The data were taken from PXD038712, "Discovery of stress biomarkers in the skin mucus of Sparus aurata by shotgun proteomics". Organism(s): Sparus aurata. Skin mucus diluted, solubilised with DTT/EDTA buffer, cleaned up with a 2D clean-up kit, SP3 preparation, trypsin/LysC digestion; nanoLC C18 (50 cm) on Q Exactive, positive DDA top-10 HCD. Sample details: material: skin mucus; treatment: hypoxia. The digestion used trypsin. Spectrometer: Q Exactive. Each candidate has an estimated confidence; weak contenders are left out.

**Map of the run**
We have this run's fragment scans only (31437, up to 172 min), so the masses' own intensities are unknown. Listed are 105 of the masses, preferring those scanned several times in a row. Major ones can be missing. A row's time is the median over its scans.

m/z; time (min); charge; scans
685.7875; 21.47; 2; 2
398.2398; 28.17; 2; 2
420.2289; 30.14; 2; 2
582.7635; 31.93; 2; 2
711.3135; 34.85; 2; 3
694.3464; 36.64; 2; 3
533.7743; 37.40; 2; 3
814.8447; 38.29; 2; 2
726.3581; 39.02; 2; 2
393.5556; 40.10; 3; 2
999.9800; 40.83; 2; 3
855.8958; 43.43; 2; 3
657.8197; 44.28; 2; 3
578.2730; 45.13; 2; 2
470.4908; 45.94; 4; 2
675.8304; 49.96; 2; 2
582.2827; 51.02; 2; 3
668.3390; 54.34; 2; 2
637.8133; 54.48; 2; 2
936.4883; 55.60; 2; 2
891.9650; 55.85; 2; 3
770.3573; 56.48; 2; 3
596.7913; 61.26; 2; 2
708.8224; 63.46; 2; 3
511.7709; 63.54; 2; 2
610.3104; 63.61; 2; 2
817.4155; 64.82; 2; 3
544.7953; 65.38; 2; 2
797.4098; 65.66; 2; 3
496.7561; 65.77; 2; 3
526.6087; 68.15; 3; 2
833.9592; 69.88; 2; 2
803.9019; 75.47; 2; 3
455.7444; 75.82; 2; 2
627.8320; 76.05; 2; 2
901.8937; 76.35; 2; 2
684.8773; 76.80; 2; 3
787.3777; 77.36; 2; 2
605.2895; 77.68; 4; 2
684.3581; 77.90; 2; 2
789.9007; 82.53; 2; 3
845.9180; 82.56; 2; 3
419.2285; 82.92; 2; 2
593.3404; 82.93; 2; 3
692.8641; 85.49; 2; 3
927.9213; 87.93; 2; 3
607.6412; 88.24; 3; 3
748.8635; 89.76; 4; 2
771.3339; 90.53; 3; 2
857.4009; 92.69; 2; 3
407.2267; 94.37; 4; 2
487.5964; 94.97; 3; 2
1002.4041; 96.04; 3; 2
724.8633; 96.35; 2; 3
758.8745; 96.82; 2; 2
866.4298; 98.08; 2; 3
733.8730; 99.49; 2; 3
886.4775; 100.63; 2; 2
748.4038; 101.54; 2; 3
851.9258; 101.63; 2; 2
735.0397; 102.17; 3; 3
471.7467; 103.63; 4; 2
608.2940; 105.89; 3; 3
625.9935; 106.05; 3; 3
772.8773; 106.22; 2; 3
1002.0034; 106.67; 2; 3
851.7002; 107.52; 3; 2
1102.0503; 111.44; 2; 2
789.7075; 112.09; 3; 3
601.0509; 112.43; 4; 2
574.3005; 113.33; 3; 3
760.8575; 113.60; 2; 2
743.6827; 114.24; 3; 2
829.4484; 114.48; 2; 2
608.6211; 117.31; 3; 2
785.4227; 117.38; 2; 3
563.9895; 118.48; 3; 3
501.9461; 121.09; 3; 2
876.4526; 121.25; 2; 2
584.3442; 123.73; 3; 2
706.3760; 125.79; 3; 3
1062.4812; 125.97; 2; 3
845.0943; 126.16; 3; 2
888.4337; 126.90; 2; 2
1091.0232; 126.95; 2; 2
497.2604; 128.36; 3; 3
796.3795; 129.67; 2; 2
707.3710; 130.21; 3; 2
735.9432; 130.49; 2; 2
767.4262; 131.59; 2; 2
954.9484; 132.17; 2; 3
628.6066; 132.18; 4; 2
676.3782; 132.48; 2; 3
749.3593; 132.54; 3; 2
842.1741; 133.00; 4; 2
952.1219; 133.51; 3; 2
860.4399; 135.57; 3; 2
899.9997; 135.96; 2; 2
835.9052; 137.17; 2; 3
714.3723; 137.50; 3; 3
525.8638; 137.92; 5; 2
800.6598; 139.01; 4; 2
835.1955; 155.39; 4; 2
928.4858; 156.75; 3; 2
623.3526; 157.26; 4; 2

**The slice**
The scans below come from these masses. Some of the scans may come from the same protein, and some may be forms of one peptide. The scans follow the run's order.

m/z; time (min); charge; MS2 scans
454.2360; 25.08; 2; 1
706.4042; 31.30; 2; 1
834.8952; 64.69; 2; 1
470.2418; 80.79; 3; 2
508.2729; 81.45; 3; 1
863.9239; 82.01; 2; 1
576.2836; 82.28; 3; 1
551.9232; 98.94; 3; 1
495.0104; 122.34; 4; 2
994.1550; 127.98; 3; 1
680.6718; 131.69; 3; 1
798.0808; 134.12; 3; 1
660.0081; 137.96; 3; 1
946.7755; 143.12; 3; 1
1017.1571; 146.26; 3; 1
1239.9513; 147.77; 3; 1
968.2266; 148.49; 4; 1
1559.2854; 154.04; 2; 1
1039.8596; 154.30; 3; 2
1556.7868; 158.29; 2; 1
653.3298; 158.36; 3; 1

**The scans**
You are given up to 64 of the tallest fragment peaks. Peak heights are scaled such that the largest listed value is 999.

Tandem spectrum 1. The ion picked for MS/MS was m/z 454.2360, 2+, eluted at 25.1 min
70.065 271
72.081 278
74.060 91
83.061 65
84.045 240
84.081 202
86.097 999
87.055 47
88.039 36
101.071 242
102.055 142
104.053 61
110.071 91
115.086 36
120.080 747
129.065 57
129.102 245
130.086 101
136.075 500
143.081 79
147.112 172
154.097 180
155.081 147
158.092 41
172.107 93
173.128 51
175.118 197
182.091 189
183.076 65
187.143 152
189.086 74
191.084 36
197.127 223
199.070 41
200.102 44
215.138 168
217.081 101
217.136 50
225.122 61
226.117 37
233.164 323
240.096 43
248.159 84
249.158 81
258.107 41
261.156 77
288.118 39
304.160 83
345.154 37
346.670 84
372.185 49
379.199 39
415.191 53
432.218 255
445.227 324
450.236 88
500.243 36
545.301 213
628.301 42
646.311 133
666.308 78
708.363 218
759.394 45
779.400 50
Best match: QAYLQER
Certainty: 0.99
Assignments: imm L/I 86.097, imm Y 136.075, p-H2O^2 445.227, y_3 432.218, a_1 101.071, imm E-H2O 84.045, y_5 708.363, y_4 545.301, y_1 175.118, b_2-H2O 182.091, imm E 102.055, a_2 172.107, y_2 304.160, b_2-NH3 183.076, y_3-NH3 415.191, y_6 779.400, b_2 200.102, y_1-NH3 158.092, b_3-H2O 345.154

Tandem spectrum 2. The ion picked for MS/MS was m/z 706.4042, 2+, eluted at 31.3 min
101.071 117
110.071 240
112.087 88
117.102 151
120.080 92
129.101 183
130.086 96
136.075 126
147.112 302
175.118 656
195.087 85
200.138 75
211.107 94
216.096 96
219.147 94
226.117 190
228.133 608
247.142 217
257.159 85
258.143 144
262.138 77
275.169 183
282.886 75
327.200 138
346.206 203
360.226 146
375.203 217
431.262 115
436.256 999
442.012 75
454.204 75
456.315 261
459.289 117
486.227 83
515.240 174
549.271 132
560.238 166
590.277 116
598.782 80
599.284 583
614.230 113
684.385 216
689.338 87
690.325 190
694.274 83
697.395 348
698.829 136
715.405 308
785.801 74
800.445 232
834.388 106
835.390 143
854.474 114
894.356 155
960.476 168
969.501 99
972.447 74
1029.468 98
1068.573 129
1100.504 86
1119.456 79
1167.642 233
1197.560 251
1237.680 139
Best match: VQVVDRPTTIQR
Certainty: 0.90
Assignments: y_7^2 436.256, y_1 175.118, b_2 228.133, b_6 697.395, y_6 715.405, y_10-NH3 1167.642, b_11 1237.680, b_3 327.200, y_9-NH3 1068.573, imm Q 101.071, y_7-NH3 854.474, y_8-NH3 969.501, b_2-NH3 211.107, imm R-NH3 112.087, a_2 200.138
Probably mixed in: NTTHC[+57.0215]PTINLDK, 2+, precursor 707.34. Ions: y_1 147.112, b_2 216.096, y_2 262.138, b_4 454.204, b_5 614.230, y_7 800.445, y_8 960.476

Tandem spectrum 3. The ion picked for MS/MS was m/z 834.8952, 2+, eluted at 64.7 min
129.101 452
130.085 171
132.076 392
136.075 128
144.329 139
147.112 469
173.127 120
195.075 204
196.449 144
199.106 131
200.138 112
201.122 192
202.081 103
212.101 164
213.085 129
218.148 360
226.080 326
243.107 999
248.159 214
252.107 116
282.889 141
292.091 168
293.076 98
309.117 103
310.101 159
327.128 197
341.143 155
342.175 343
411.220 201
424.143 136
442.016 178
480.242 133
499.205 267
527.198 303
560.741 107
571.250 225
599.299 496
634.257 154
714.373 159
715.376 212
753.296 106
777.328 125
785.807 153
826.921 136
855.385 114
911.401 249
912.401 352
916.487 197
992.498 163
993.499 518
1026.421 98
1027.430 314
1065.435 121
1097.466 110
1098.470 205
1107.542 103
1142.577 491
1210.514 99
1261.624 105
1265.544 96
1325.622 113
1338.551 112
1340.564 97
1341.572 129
Best match: SNMGHPEPASGMAALAK
Certainty: 0.99
Assignments: y_12 1142.577, y_1 147.112, y_1-H2O 129.101, y_2 218.148, b_5 527.198, a_5 499.205, y_10 916.487, y_2-NH3 201.122, y_1-NH3 130.085, b_13^2 634.257, b_11 1065.435, y_2-H2O 200.138, b_14 1338.551, b_7 753.296, y_13-H2O 1261.624, b_2 202.081
Probably mixed in: NPDNQADGPWC[+57.0215]YTK, 2+, precursor 833.35. Ions: b_2 212.101, y_2 248.159, b_3 327.128, y_3 411.220, y_4 571.250, y_7 911.401, y_8 1026.421, y_9 1097.466

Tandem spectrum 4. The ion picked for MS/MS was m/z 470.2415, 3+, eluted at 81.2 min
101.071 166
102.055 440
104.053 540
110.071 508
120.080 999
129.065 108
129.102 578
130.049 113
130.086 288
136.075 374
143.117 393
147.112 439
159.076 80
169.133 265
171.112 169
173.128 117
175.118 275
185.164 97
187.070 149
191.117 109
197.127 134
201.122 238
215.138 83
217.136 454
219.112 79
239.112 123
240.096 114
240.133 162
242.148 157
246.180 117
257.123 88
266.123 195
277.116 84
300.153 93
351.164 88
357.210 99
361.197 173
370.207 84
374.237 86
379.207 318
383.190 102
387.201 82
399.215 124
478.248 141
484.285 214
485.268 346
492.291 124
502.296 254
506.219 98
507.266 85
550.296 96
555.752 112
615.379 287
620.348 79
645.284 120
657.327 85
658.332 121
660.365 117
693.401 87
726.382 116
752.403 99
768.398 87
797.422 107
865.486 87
Best match: EKFEEMIQQVK
Certainty: 0.99
Assignments: imm F 120.080, y_1-H2O 129.102, imm M 104.053, a_1 102.055, y_1 147.112, y_4-NH3 485.268, y_1-NH3 130.086, y_5 615.379, y_4 502.296, y_4-H2O 484.285, imm Q 101.071, b_2-H2O 240.133, b_5-H2O 645.284, y_2 246.180, y_3-NH3 357.210, y_3 374.237, int. IQQ 370.207, b_3-H2O 387.201

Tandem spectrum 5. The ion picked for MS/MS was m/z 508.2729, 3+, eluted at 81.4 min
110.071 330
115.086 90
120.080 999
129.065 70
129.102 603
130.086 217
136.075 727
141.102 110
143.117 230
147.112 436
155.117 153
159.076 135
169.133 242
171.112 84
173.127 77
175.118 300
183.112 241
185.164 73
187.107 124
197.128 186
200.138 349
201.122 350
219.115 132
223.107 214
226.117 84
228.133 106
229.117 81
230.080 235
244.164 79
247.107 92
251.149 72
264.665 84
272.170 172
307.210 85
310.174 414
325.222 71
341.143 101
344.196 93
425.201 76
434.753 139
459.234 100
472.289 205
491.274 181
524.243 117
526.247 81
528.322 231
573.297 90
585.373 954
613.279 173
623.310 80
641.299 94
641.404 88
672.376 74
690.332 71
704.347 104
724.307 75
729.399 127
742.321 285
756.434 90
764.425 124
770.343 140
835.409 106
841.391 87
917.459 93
Best match: KPVFLPVESTDYK
Certainty: 0.90
Assignments: imm F 120.080, b_5 585.373, imm Y 136.075, y_1-H2O 129.102, y_1 147.112, y_2 310.174, int. VE-CO 201.122, y_6 742.321, int. PV-CO 169.133, y_1-NH3 130.086, b_4 472.289, int. PV 197.128, y_5 613.279, b_4-NH3^2 228.133, int. PVF 344.196, y_7 841.391, b_3-H2O 307.210, int. VE 229.117, y_4 526.247, y_3 425.201, y_6-H2O 724.307, b_3 325.222

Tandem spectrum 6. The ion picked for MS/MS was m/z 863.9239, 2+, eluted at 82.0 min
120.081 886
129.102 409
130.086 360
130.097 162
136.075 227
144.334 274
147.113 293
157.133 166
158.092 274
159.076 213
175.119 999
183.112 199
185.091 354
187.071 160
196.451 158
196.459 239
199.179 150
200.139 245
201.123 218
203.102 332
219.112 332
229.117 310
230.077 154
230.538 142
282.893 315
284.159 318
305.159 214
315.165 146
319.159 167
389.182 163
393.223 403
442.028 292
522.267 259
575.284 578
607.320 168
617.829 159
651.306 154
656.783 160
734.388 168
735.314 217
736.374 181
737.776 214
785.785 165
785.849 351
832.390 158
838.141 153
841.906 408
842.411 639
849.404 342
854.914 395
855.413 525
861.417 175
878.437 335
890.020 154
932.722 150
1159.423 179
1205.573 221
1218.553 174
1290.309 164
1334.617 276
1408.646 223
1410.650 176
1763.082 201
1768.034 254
Best match: TTVFERDQVEEAFR
Certainty: 0.99
Assignments: y_1 175.119, imm F 120.081, y_9^2 575.284, p-NH3^2 855.413, y_3 393.223, p-H2O^2 854.914, b_2-H2O 185.091, b_7 849.404, y_7 878.437, int. AF 219.112, b_2 203.102, b_3-H2O 284.159, int. VE 229.117, b_11 1334.617, y_1-NH3 158.092, y_4 522.267, y_11-NH3 1408.646, b_10 1205.573, int. TV 201.123, y_2-NH3 305.159, int. TV-H2O 183.112, y_7-NH3 861.417, b_6 734.388, b_7-NH3 832.390, y_5 651.306

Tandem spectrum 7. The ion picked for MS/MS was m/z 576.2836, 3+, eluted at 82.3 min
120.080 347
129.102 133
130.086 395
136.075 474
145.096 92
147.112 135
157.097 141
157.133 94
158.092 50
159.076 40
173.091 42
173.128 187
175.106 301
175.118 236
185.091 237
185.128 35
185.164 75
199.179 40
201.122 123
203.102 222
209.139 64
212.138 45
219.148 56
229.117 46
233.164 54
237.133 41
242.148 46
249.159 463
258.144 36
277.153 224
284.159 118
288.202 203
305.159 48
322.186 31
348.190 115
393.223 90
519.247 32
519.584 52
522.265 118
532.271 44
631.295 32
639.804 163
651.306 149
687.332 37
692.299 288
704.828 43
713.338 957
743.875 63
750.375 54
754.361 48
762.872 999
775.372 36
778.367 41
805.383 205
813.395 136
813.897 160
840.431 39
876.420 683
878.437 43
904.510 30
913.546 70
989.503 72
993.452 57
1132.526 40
Same neutral mass as scan 6, in a different charge state and at about the same time. The peaks in common include that scan's b_2, y_1, y_3, y_4, y_5 and y_7.
Best match: TTVFERDQVEEAFR
Certainty: 0.99
Assignments: y_12^2 762.872, y_11^2 713.338, imm F 120.080, a_2 175.106, b_2-H2O 185.091, y_1 175.118, b_2 203.102, int. TV-CO 173.128, y_10^2 639.804, y_13^2 M+1 813.897, y_5 651.306, y_13^2 813.395, int. TV 201.122, y_4 522.265, b_3-H2O 284.159, int. TVF 348.190, y_3 393.223, y_8 993.452, y_6 750.375, y_1-NH3 158.092, y_12-NH3^2 754.361, y_2-NH3 305.159, int. VE 229.117, y_7 878.437, y_11-NH3^2 704.828, y_9-NH3 1132.526, y_10-NH3^2 631.295, y_2 322.186

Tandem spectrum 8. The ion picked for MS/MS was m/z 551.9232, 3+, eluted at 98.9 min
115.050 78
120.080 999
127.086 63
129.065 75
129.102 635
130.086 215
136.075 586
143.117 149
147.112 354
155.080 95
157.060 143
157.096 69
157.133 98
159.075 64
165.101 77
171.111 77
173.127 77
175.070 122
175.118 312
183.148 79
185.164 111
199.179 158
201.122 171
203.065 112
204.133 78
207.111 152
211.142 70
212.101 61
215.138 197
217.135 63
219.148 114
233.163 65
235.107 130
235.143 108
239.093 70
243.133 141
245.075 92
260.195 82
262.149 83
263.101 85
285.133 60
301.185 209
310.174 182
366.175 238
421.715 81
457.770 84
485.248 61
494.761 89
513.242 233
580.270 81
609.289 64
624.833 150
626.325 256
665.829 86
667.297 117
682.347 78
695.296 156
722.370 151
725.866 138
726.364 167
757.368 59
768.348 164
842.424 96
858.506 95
Best match: DLHFLMETNNEYK
Certainty: 0.99
Assignments: imm F 120.080, y_1-H2O 129.102, imm Y 136.075, y_1 147.112, b_5 626.325, b_3 366.175, b_4 513.242, y_1-NH3 130.086, y_2 310.174, a_2 201.122, y_6 768.348, y_5 667.297, a_4 485.248, b_6 757.368

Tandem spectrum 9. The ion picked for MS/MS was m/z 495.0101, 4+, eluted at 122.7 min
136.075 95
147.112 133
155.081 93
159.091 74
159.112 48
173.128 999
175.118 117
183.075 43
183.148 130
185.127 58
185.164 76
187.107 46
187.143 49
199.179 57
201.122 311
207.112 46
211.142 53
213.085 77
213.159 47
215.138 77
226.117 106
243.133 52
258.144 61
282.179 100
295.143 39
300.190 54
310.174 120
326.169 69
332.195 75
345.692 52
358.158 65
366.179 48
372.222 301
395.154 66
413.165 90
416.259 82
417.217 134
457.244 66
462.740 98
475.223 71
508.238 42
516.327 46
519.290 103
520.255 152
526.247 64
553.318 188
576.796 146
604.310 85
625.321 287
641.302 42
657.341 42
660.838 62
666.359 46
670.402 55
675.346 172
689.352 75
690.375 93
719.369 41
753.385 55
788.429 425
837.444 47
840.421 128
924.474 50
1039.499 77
Best match: VSILEDAPLDSFHHQIR
Certainty: 0.99
Assignments: y_10^2 625.321, y_4 553.318, y_8^2 520.255, y_9^2 576.796, y_10^3 417.217, y_1 175.118, b_3-H2O 282.179, y_7^2 462.740, y_5 690.375, int. EDAP 413.165, y_3 416.259, y_8 1039.499, int. PLD 326.169, int. LED 358.158, y_11^2 660.838, b_3 300.190, y_5^2 345.692, y_7 924.474, a_2 159.112, y_6 837.444, b_2 187.107, b_6 657.341
Probably mixed in: EAETLVSSFFPQK, 3+, precursor 494.92. Ions: y_1 147.112, y_3 372.222, y_4 519.290, y_5 666.359, y_6 753.385, y_7 840.421

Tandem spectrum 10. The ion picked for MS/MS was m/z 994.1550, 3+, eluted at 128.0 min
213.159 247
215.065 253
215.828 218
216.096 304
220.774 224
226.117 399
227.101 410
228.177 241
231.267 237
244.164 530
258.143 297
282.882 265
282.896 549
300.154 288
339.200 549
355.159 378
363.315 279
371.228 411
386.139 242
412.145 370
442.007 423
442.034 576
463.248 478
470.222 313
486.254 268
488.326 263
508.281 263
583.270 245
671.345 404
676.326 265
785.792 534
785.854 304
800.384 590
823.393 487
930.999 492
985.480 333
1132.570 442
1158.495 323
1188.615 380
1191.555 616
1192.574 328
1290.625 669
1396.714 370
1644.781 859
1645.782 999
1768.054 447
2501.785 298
Best match: LVGSLYQEANIM[+15.9949]PEQVEYVEAHGTGTK as its M+1 isotope
Certainty: 0.85
Assignments: y_15 M+1 1645.782, y_15 1644.781, y_12 1290.625, y_11 1191.555, y_8 800.384, b_4-H2O 339.200, y_5 463.248, y_7 671.345, b_11 1188.615, int. PEQ 355.159, int. GTG 216.096, int. GSL 258.143, int. VEA 300.154, b_2 213.159, int. PEQVE 583.270

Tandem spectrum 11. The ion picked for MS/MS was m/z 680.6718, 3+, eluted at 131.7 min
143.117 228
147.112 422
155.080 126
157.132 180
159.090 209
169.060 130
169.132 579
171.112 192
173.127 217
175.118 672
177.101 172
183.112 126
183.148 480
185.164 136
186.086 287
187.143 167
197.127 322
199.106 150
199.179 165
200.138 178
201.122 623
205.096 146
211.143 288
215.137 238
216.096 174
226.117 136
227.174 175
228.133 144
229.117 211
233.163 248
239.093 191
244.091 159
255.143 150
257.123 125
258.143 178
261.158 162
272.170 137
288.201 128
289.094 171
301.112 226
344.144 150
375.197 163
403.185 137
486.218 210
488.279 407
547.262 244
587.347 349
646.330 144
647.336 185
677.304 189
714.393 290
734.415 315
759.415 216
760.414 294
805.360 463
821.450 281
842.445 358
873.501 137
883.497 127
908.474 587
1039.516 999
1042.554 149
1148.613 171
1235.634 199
Best match: FLC[+57.0215]QQQPVMSSFVLAER
Certainty: 0.99
Assignments: y_9 1039.516, y_1 175.118, y_8 908.474, b_6 805.360, y_4 488.279, y_5 587.347, y_6 734.415, y_7 821.450, a_2 233.163, y_11 1235.634, b_5 677.304, y_3 375.197, b_2 261.158
Probably mixed in: DIDAAILVGSMPR, 2+, precursor 679.36. Ions: b_2 229.117, y_2 272.170, b_3 344.144, b_5 486.218, y_5 547.262, y_6 646.330, y_7 759.415

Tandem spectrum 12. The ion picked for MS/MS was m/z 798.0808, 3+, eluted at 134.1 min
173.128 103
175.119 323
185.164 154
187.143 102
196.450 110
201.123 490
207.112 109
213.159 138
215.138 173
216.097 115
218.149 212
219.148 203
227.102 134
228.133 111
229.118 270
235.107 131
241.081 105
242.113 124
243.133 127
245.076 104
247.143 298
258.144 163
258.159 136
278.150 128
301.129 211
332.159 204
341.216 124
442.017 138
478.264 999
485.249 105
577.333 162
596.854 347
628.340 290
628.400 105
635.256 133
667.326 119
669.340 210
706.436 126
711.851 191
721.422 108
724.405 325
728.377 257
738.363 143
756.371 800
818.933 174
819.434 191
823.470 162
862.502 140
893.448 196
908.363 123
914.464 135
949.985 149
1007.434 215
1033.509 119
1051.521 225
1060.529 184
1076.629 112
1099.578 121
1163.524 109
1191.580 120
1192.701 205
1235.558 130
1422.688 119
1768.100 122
Best match: RQQQQSPPTLEEFVFVPYAK
Certainty: 0.99
Assignments: y_4 478.264, b_6 756.371, y_2-NH3 201.123, y_6 724.405, a_6 728.377, b_9 1051.521, y_2 218.149, b_5 669.340, int. PYA 332.159, y_14^2 M+1 819.434, b_12^2 711.851, y_14^2 818.933, y_5 577.333, y_7 823.470, b_6-H2O 738.363, y_9 1099.578, b_12 1422.688, int. PPTLEE 667.326, b_9-H2O 1033.509

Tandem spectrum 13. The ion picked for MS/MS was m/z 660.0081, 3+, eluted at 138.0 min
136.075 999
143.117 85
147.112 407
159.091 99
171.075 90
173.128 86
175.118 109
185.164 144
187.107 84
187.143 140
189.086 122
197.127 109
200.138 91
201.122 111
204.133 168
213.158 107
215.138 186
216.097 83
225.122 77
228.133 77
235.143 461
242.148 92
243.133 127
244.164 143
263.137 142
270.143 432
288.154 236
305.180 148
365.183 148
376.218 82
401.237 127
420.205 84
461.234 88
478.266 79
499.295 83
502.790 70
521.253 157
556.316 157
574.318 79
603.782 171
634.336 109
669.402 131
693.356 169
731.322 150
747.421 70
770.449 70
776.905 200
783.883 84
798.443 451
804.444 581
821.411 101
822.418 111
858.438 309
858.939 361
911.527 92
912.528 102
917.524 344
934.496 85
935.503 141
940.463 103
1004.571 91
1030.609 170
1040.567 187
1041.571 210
Best match: VYYSSLNFRDIMLATGK
Certainty: 0.90
Assignments: imm Y 136.075, a_2 235.143, y_1 147.112, y_15^2 M+1 858.939, y_15^2 858.438, y_3-NH3 288.154, y_14^2 776.905, y_2 204.133, y_3 305.180, b_2 263.137, y_2-NH3 187.107, y_4 376.218
Probably mixed in: RTLQGLEIELQSQLSMK, 3+, precursor 658.69. Ions: y_3 365.183, y_4 478.266, b_4 499.295, b_5 556.316, b_6 669.402, y_6 693.356, b_7 798.443, y_7 821.411, b_8 911.527, y_8 934.496, b_9 1040.567

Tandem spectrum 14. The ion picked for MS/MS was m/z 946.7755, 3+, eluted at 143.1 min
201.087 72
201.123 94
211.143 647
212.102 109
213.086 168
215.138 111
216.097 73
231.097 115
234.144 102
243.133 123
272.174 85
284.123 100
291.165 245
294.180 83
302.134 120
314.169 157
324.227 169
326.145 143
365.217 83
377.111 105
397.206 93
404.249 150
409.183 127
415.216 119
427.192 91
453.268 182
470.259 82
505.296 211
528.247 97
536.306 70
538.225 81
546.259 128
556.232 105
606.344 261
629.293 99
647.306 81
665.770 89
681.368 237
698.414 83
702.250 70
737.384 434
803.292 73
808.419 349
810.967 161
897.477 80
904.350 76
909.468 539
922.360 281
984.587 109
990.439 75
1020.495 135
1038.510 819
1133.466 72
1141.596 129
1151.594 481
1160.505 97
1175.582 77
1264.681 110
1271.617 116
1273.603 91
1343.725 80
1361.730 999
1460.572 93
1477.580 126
Best match: IAETMTC[+57.0215]DPNNTEPLIETAMTTLGSK
Certainty: 0.98
Assignments: y_13 1361.730, y_10 1038.510, int. PL 211.143, y_9 909.468, y_11 1151.594, y_7 737.384, y_8 808.419, b_8 922.360, y_6 606.344, y_3 291.165, y_13^2 681.368, y_5 505.296, int. EPLI 453.268, int. PLI 324.227, int. DP 213.086, b_3 314.169, y_4 404.249, int. PNN 326.145, y_10-H2O 1020.495, b_5 546.259, b_13 1477.580, int. IE 243.133, int. AET 302.134, b_4 415.216, int. ET 231.097, int. TL 215.138, y_12 1264.681, int. PN 212.102, int. PNNTE 556.232, int. TC[+57.0215]D 377.111, y_2 234.144, int. AET-H2O 284.123, b_6-H2O 629.293, b_5-H2O 528.247, b_4-H2O 397.206, b_13-NH3 1460.572, int. PNNT 427.192, b_6 647.306, y_13-H2O 1343.725, b_8-H2O 904.350, int. NT 216.097, int. AE 201.087, b_10 1133.466

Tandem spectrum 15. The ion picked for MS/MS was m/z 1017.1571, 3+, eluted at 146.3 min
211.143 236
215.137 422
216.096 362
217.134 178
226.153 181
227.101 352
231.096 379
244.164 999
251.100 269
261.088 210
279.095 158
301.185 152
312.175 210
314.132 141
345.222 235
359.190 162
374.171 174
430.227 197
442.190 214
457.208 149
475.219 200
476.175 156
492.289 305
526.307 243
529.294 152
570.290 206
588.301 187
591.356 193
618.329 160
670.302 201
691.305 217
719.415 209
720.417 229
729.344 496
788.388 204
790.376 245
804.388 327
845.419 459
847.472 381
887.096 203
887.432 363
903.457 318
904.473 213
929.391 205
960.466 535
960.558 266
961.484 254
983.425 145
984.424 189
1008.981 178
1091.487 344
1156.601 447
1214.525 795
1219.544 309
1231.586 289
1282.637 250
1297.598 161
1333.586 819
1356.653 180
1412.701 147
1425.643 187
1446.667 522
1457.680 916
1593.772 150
Best match: LPIYMGEVGPVWSYPESQLDC[+57.0215]VVADPK
Certainty: 0.90
Assignments: y_2 244.164, y_13 1457.680, y_13^2 729.344, b_11 1156.601, b_7 804.388, b_8 903.457, y_11 1231.586, b_2 211.143, int. PIYMGE 691.305, int. PESQ 442.190, y_7 788.388, int. PESQLD 670.302, y_4 430.227, y_2-H2O 226.153, y_3 359.190, b_5 618.329, y_5 529.294, int. PES 314.132

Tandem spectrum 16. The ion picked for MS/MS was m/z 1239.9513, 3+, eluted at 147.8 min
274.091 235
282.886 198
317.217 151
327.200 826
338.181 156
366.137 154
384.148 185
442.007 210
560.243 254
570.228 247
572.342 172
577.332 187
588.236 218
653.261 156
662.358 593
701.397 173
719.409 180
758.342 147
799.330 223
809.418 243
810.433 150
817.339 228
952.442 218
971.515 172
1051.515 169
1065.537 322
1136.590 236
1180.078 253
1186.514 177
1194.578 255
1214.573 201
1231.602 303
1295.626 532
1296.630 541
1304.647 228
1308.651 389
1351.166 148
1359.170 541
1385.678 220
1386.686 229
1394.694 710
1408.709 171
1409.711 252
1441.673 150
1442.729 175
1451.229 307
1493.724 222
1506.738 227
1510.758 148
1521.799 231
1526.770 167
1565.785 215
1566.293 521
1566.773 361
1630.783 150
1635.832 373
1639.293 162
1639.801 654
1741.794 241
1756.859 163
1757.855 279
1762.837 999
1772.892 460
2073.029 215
Best match: TADGGWTQIATGVTDATGEIHNLITEQQFPAGVYR
Certainty: 0.90
Assignments: y_26^2 1394.694, y_6 662.358, y_11 M+1 1296.630, y_25^2 1359.170, y_11 1295.626, y_29^2 M+1 1566.293, y_15 1772.892, y_24^2 1308.651, y_14 1635.832, y_9 1065.537, y_27^2 1451.229, y_10 1194.578, a_6 560.243, y_21^2 1180.078, y_12 M+1 1409.711, b_6-H2O 570.228, y_7 809.418, y_13 1521.799, b_8 817.339, y_28-NH3^2 1506.738, b_8-H2O 799.330, y_26-H2O^2 1385.678, b_6 588.236, y_29^2 1565.785, b_5-H2O 384.148, y_27-NH3^2 1442.729, y_12 1408.709, y_2 338.181

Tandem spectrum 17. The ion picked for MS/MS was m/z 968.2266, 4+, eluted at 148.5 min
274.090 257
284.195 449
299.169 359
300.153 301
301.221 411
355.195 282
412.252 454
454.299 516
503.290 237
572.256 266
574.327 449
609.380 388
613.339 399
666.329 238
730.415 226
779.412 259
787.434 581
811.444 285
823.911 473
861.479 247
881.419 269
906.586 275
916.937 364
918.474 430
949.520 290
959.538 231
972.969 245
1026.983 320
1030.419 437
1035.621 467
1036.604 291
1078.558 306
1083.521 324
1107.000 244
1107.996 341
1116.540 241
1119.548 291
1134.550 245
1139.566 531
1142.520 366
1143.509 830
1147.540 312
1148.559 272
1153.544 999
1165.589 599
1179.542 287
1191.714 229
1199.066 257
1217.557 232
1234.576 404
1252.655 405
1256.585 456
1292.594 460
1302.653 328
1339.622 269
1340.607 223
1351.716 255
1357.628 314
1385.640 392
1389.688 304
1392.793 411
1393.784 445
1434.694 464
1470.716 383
Best match: LGLQPDGIIGHSVGELAC[+57.0215]GYADGSLSHSEAVLAAYWR
Certainty: 0.90
Assignments: y_33^3 1153.544, y_10 1165.589, y_15^2 823.911, b_4 412.252, b_3 284.195, y_21^2 1142.520, y_17^2 916.937, int. GLQ 299.169, y_11 1302.653, y_19^2 1026.983, y_9 1078.558, y_12 1389.688, int. GEL 300.153, y_8 949.520, y_10-NH3 1148.559, y_16^2 881.419, y_6 779.412, y_22^2 1199.066, y_20^2 1107.000, y_5 666.329

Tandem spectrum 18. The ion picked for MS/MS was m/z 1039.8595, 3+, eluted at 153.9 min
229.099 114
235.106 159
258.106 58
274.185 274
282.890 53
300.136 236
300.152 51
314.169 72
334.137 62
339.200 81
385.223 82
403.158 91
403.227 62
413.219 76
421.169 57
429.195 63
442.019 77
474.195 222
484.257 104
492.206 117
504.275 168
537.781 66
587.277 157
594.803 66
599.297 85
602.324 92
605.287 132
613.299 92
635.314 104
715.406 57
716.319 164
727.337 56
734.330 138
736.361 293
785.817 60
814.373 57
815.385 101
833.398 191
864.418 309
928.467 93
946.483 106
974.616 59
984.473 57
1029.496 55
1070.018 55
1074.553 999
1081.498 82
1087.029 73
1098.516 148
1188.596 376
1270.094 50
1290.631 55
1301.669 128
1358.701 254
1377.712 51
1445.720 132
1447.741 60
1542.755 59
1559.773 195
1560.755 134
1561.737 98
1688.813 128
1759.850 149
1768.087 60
Best match: SFADALEVIPMALAENSGLNPIQTMTEVR
Certainty: 0.99
Assignments: y_9 1074.553, y_10 1188.596, y_7 864.418, y_6 736.361, y_2 274.185, b_13 1358.701, int. PMA 300.136, b_5-H2O 474.195, y_14 1559.773, b_8 833.398, y_4 504.275, b_7-H2O 716.319, b_2 235.106, b_6-H2O 587.277, b_17 1759.850, b_7 734.330, b_6 605.287, y_13 1445.720, y_15 1688.813, y_11 1301.669, b_5 492.206, int. PM 229.099, b_9 946.483, int. PMALA 484.257, y_5 635.314, b_8-H2O 815.385, b_9-H2O 928.467, int. PMALAE 613.299, b_4-H2O 403.158, int. PIQ 339.200, int. IPMA 413.219, int. ALE 314.169, y_9^2 537.781, y_10^2 594.803, int. DALE 429.195, y_3 403.227, int. FAD 334.137, y_14-NH3 1542.755, int. ADA 258.106, b_4 421.169, y_19-NH3^2 1029.496, int. DAL 300.152

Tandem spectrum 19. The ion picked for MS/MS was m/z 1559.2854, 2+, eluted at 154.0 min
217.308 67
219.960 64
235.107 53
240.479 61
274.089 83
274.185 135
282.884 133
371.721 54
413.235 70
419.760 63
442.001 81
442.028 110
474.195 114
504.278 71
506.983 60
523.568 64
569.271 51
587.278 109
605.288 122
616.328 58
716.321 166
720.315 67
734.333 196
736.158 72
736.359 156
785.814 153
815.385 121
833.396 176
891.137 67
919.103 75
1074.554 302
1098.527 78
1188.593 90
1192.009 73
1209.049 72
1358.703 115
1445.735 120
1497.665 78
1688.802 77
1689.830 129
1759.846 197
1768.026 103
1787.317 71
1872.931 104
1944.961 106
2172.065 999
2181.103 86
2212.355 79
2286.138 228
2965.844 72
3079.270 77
The same neutral mass as scan 18, at another charge and at about the same time. Recurring here: scan 18's b_17, y_2, y_4, y_6, y_9, y_10, y_13 and y_15.
Best match: SFADALEVIPMALAENSGLNPIQTMTEVR
Certainty: 0.99
Assignments: y_20 2172.065, y_9 1074.554, b_17 1759.846, b_7 734.333, b_8 833.396, b_7-H2O 716.321, y_6 736.359, y_2 274.185, b_6 605.288, b_8-H2O 815.385, y_13 1445.735, b_13 1358.703, b_5-H2O 474.195, b_6-H2O 587.278, y_17 1872.931, y_10 1188.593, y_15 1688.802, y_4 504.278, int. ALEV 413.235, b_2 235.107

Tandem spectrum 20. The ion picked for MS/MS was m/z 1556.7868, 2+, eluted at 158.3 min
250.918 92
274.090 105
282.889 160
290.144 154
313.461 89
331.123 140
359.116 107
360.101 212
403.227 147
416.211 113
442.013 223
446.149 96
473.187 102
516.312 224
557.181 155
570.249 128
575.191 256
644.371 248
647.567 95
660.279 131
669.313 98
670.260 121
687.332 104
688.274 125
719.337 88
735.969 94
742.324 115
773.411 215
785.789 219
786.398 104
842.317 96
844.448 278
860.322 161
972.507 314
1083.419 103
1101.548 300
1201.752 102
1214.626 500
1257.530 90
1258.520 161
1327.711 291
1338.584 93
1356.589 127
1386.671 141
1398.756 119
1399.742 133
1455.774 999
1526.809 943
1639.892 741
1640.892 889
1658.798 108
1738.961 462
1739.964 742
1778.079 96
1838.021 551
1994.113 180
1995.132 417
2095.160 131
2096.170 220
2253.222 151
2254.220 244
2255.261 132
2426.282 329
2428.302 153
Best match: SQDDEIGDGTTGVVVLAGALLEQAEQLLDR
Certainty: 0.99
Assignments: y_13 1455.774, y_14 1526.809, y_15 M+1 1640.892, y_16 M+1 1739.964, y_15 1639.892, y_17 1838.021, y_10 1214.626, y_16 1738.961, y_19 M+1 1995.132, y_8 972.507, y_9 1101.548, y_11 1327.711, y_7 844.448, b_5 575.191, y_5 644.371, y_22 M+1 2254.220, y_4 516.312, y_20 M+1 2096.170, y_6 773.411, int. DDE 360.101, y_19 1994.113, b_8 860.322, b_5-H2O 557.181, y_2 290.144, y_22 2253.222, y_3 403.227, b_3 331.123, a_6 660.279, y_20 2095.160, b_14-H2O 1356.589, b_6 688.274, b_6-H2O 670.260, y_12 1398.756, int. QDD 359.116, int. DDEI 473.187, b_8-H2O 842.317, b_4 446.149

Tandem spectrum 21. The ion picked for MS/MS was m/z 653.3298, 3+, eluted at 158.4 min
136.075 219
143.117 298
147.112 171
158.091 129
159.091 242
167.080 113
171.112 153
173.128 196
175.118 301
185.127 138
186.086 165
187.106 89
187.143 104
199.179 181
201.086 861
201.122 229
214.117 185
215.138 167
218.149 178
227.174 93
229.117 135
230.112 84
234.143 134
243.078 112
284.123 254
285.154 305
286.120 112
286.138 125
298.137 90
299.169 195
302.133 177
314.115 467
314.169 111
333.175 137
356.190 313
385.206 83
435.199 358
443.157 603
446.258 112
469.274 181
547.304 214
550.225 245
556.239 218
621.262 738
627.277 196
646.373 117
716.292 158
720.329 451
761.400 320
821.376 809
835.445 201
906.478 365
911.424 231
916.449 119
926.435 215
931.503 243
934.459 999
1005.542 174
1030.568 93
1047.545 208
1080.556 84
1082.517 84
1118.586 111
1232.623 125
Best match: [-17.0265]-QMAEIAVNAILTVADMER
Certainty: 0.99
Assignments: y_8 934.459, int. AE 201.086, y_7 821.376, y_5 621.262, b_4 443.157, b_3 314.115, y_6 720.329, y_3 435.199, int. AVNA 356.190, int. AVN 285.154, y_1 175.118, int. AV-CO 143.117, y_4 550.225, b_9 911.424, int. TV 201.122, b_5 556.239, y_9 1047.545, b_6 627.277, int. TV-CO 173.128, int. NAI 299.169, int. VN 214.117, int. IL-CO 199.179, y_5-H2O^2 302.133, int. LT 215.138, int. NA 186.086, int. AV 171.112, int. IA 185.127, y_1-NH3 158.091, int. VAD 286.138, y_11 1232.623, y_8-H2O 916.449, b_2 243.078, a_3 286.120, int. AEI 314.169, y_10 1118.586, int. LT-CO 187.143, int. IL 227.174, int. AEIA 385.206

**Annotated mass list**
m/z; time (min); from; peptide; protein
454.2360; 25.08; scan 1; QAYLQER; FASN
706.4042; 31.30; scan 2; VQVVDRPTTIQR; FASN
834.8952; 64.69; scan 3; SNMGHPEPASGMAALAK; FASN
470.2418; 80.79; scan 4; EKFEEMIQQVK; CCT5
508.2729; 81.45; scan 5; KPVFLPVESTDYK; FASN
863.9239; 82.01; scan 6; TTVFERDQVEEAFR; FASN
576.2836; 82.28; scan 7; TTVFERDQVEEAFR; FASN
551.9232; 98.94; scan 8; DLHFLMETNNEYK; SNX9
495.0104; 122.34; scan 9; VSILEDAPLDSFHHQIR; FASN
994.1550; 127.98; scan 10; LVGSLYQEANIM[+15.9949]PEQVEYVEAHGTGTK as its M+1 isotope; FASN
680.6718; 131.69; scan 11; FLC[+57.0215]QQQPVMSSFVLAER; FASN
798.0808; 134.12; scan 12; RQQQQSPPTLEEFVFVPYAK; FASN
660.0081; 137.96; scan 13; VYYSSLNFRDIMLATGK; FASN
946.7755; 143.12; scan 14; IAETMTC[+57.0215]DPNNTEPLIETAMTTLGSK; CCT5
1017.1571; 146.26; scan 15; LPIYMGEVGPVWSYPESQLDC[+57.0215]VVADPK; SNX9
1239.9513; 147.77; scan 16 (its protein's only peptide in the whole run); TADGGWTQIATGVTDATGEIHNLITEQQFPAGVYR; Transthyretin (Q9PTT3) (rests on one peptide)
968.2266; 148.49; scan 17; LGLQPDGIIGHSVGELAC[+57.0215]GYADGSLSHSEAVLAAYWR; FASN
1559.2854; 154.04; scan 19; SFADALEVIPMALAENSGLNPIQTMTEVR; CCT5
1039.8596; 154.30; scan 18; SFADALEVIPMALAENSGLNPIQTMTEVR; CCT5
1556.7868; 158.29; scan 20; SQDDEIGDGTTGVVVLAGALLEQAEQLLDR; CCT5
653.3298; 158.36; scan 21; [-17.0265]-QMAEIAVNAILTVADMER; CCT5

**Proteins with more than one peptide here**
- Scans 1, 2, 3, 5, 6, 7, 9, 10, 11, 12, 13 and 17: 11 peptides of Fatty acid synthase (FASN, A0A671VHI1). These scans cover residues 272-298, 327-343, 374-385, 570-606, 959-975, 1109-1128, 1424-1436, 1575-1591, 1714-1720, 1837-1850 and 2107-2123 of its 2513 residues.
- Scans 4, 14, 18, 19, 20 and 21: 5 peptides of T-complex protein 1 subunit epsilon (CCT5, A0A671XH78). These scans cover residues 97-126, 151-176, 184-201, 283-293 and 450-478 of its 541 residues.
- Scans 8 and 15: 2 peptides of Sorting nexin (SNX9, A0A671Y6U7). These scans cover residues 254-280 and 507-519 of its 617 residues.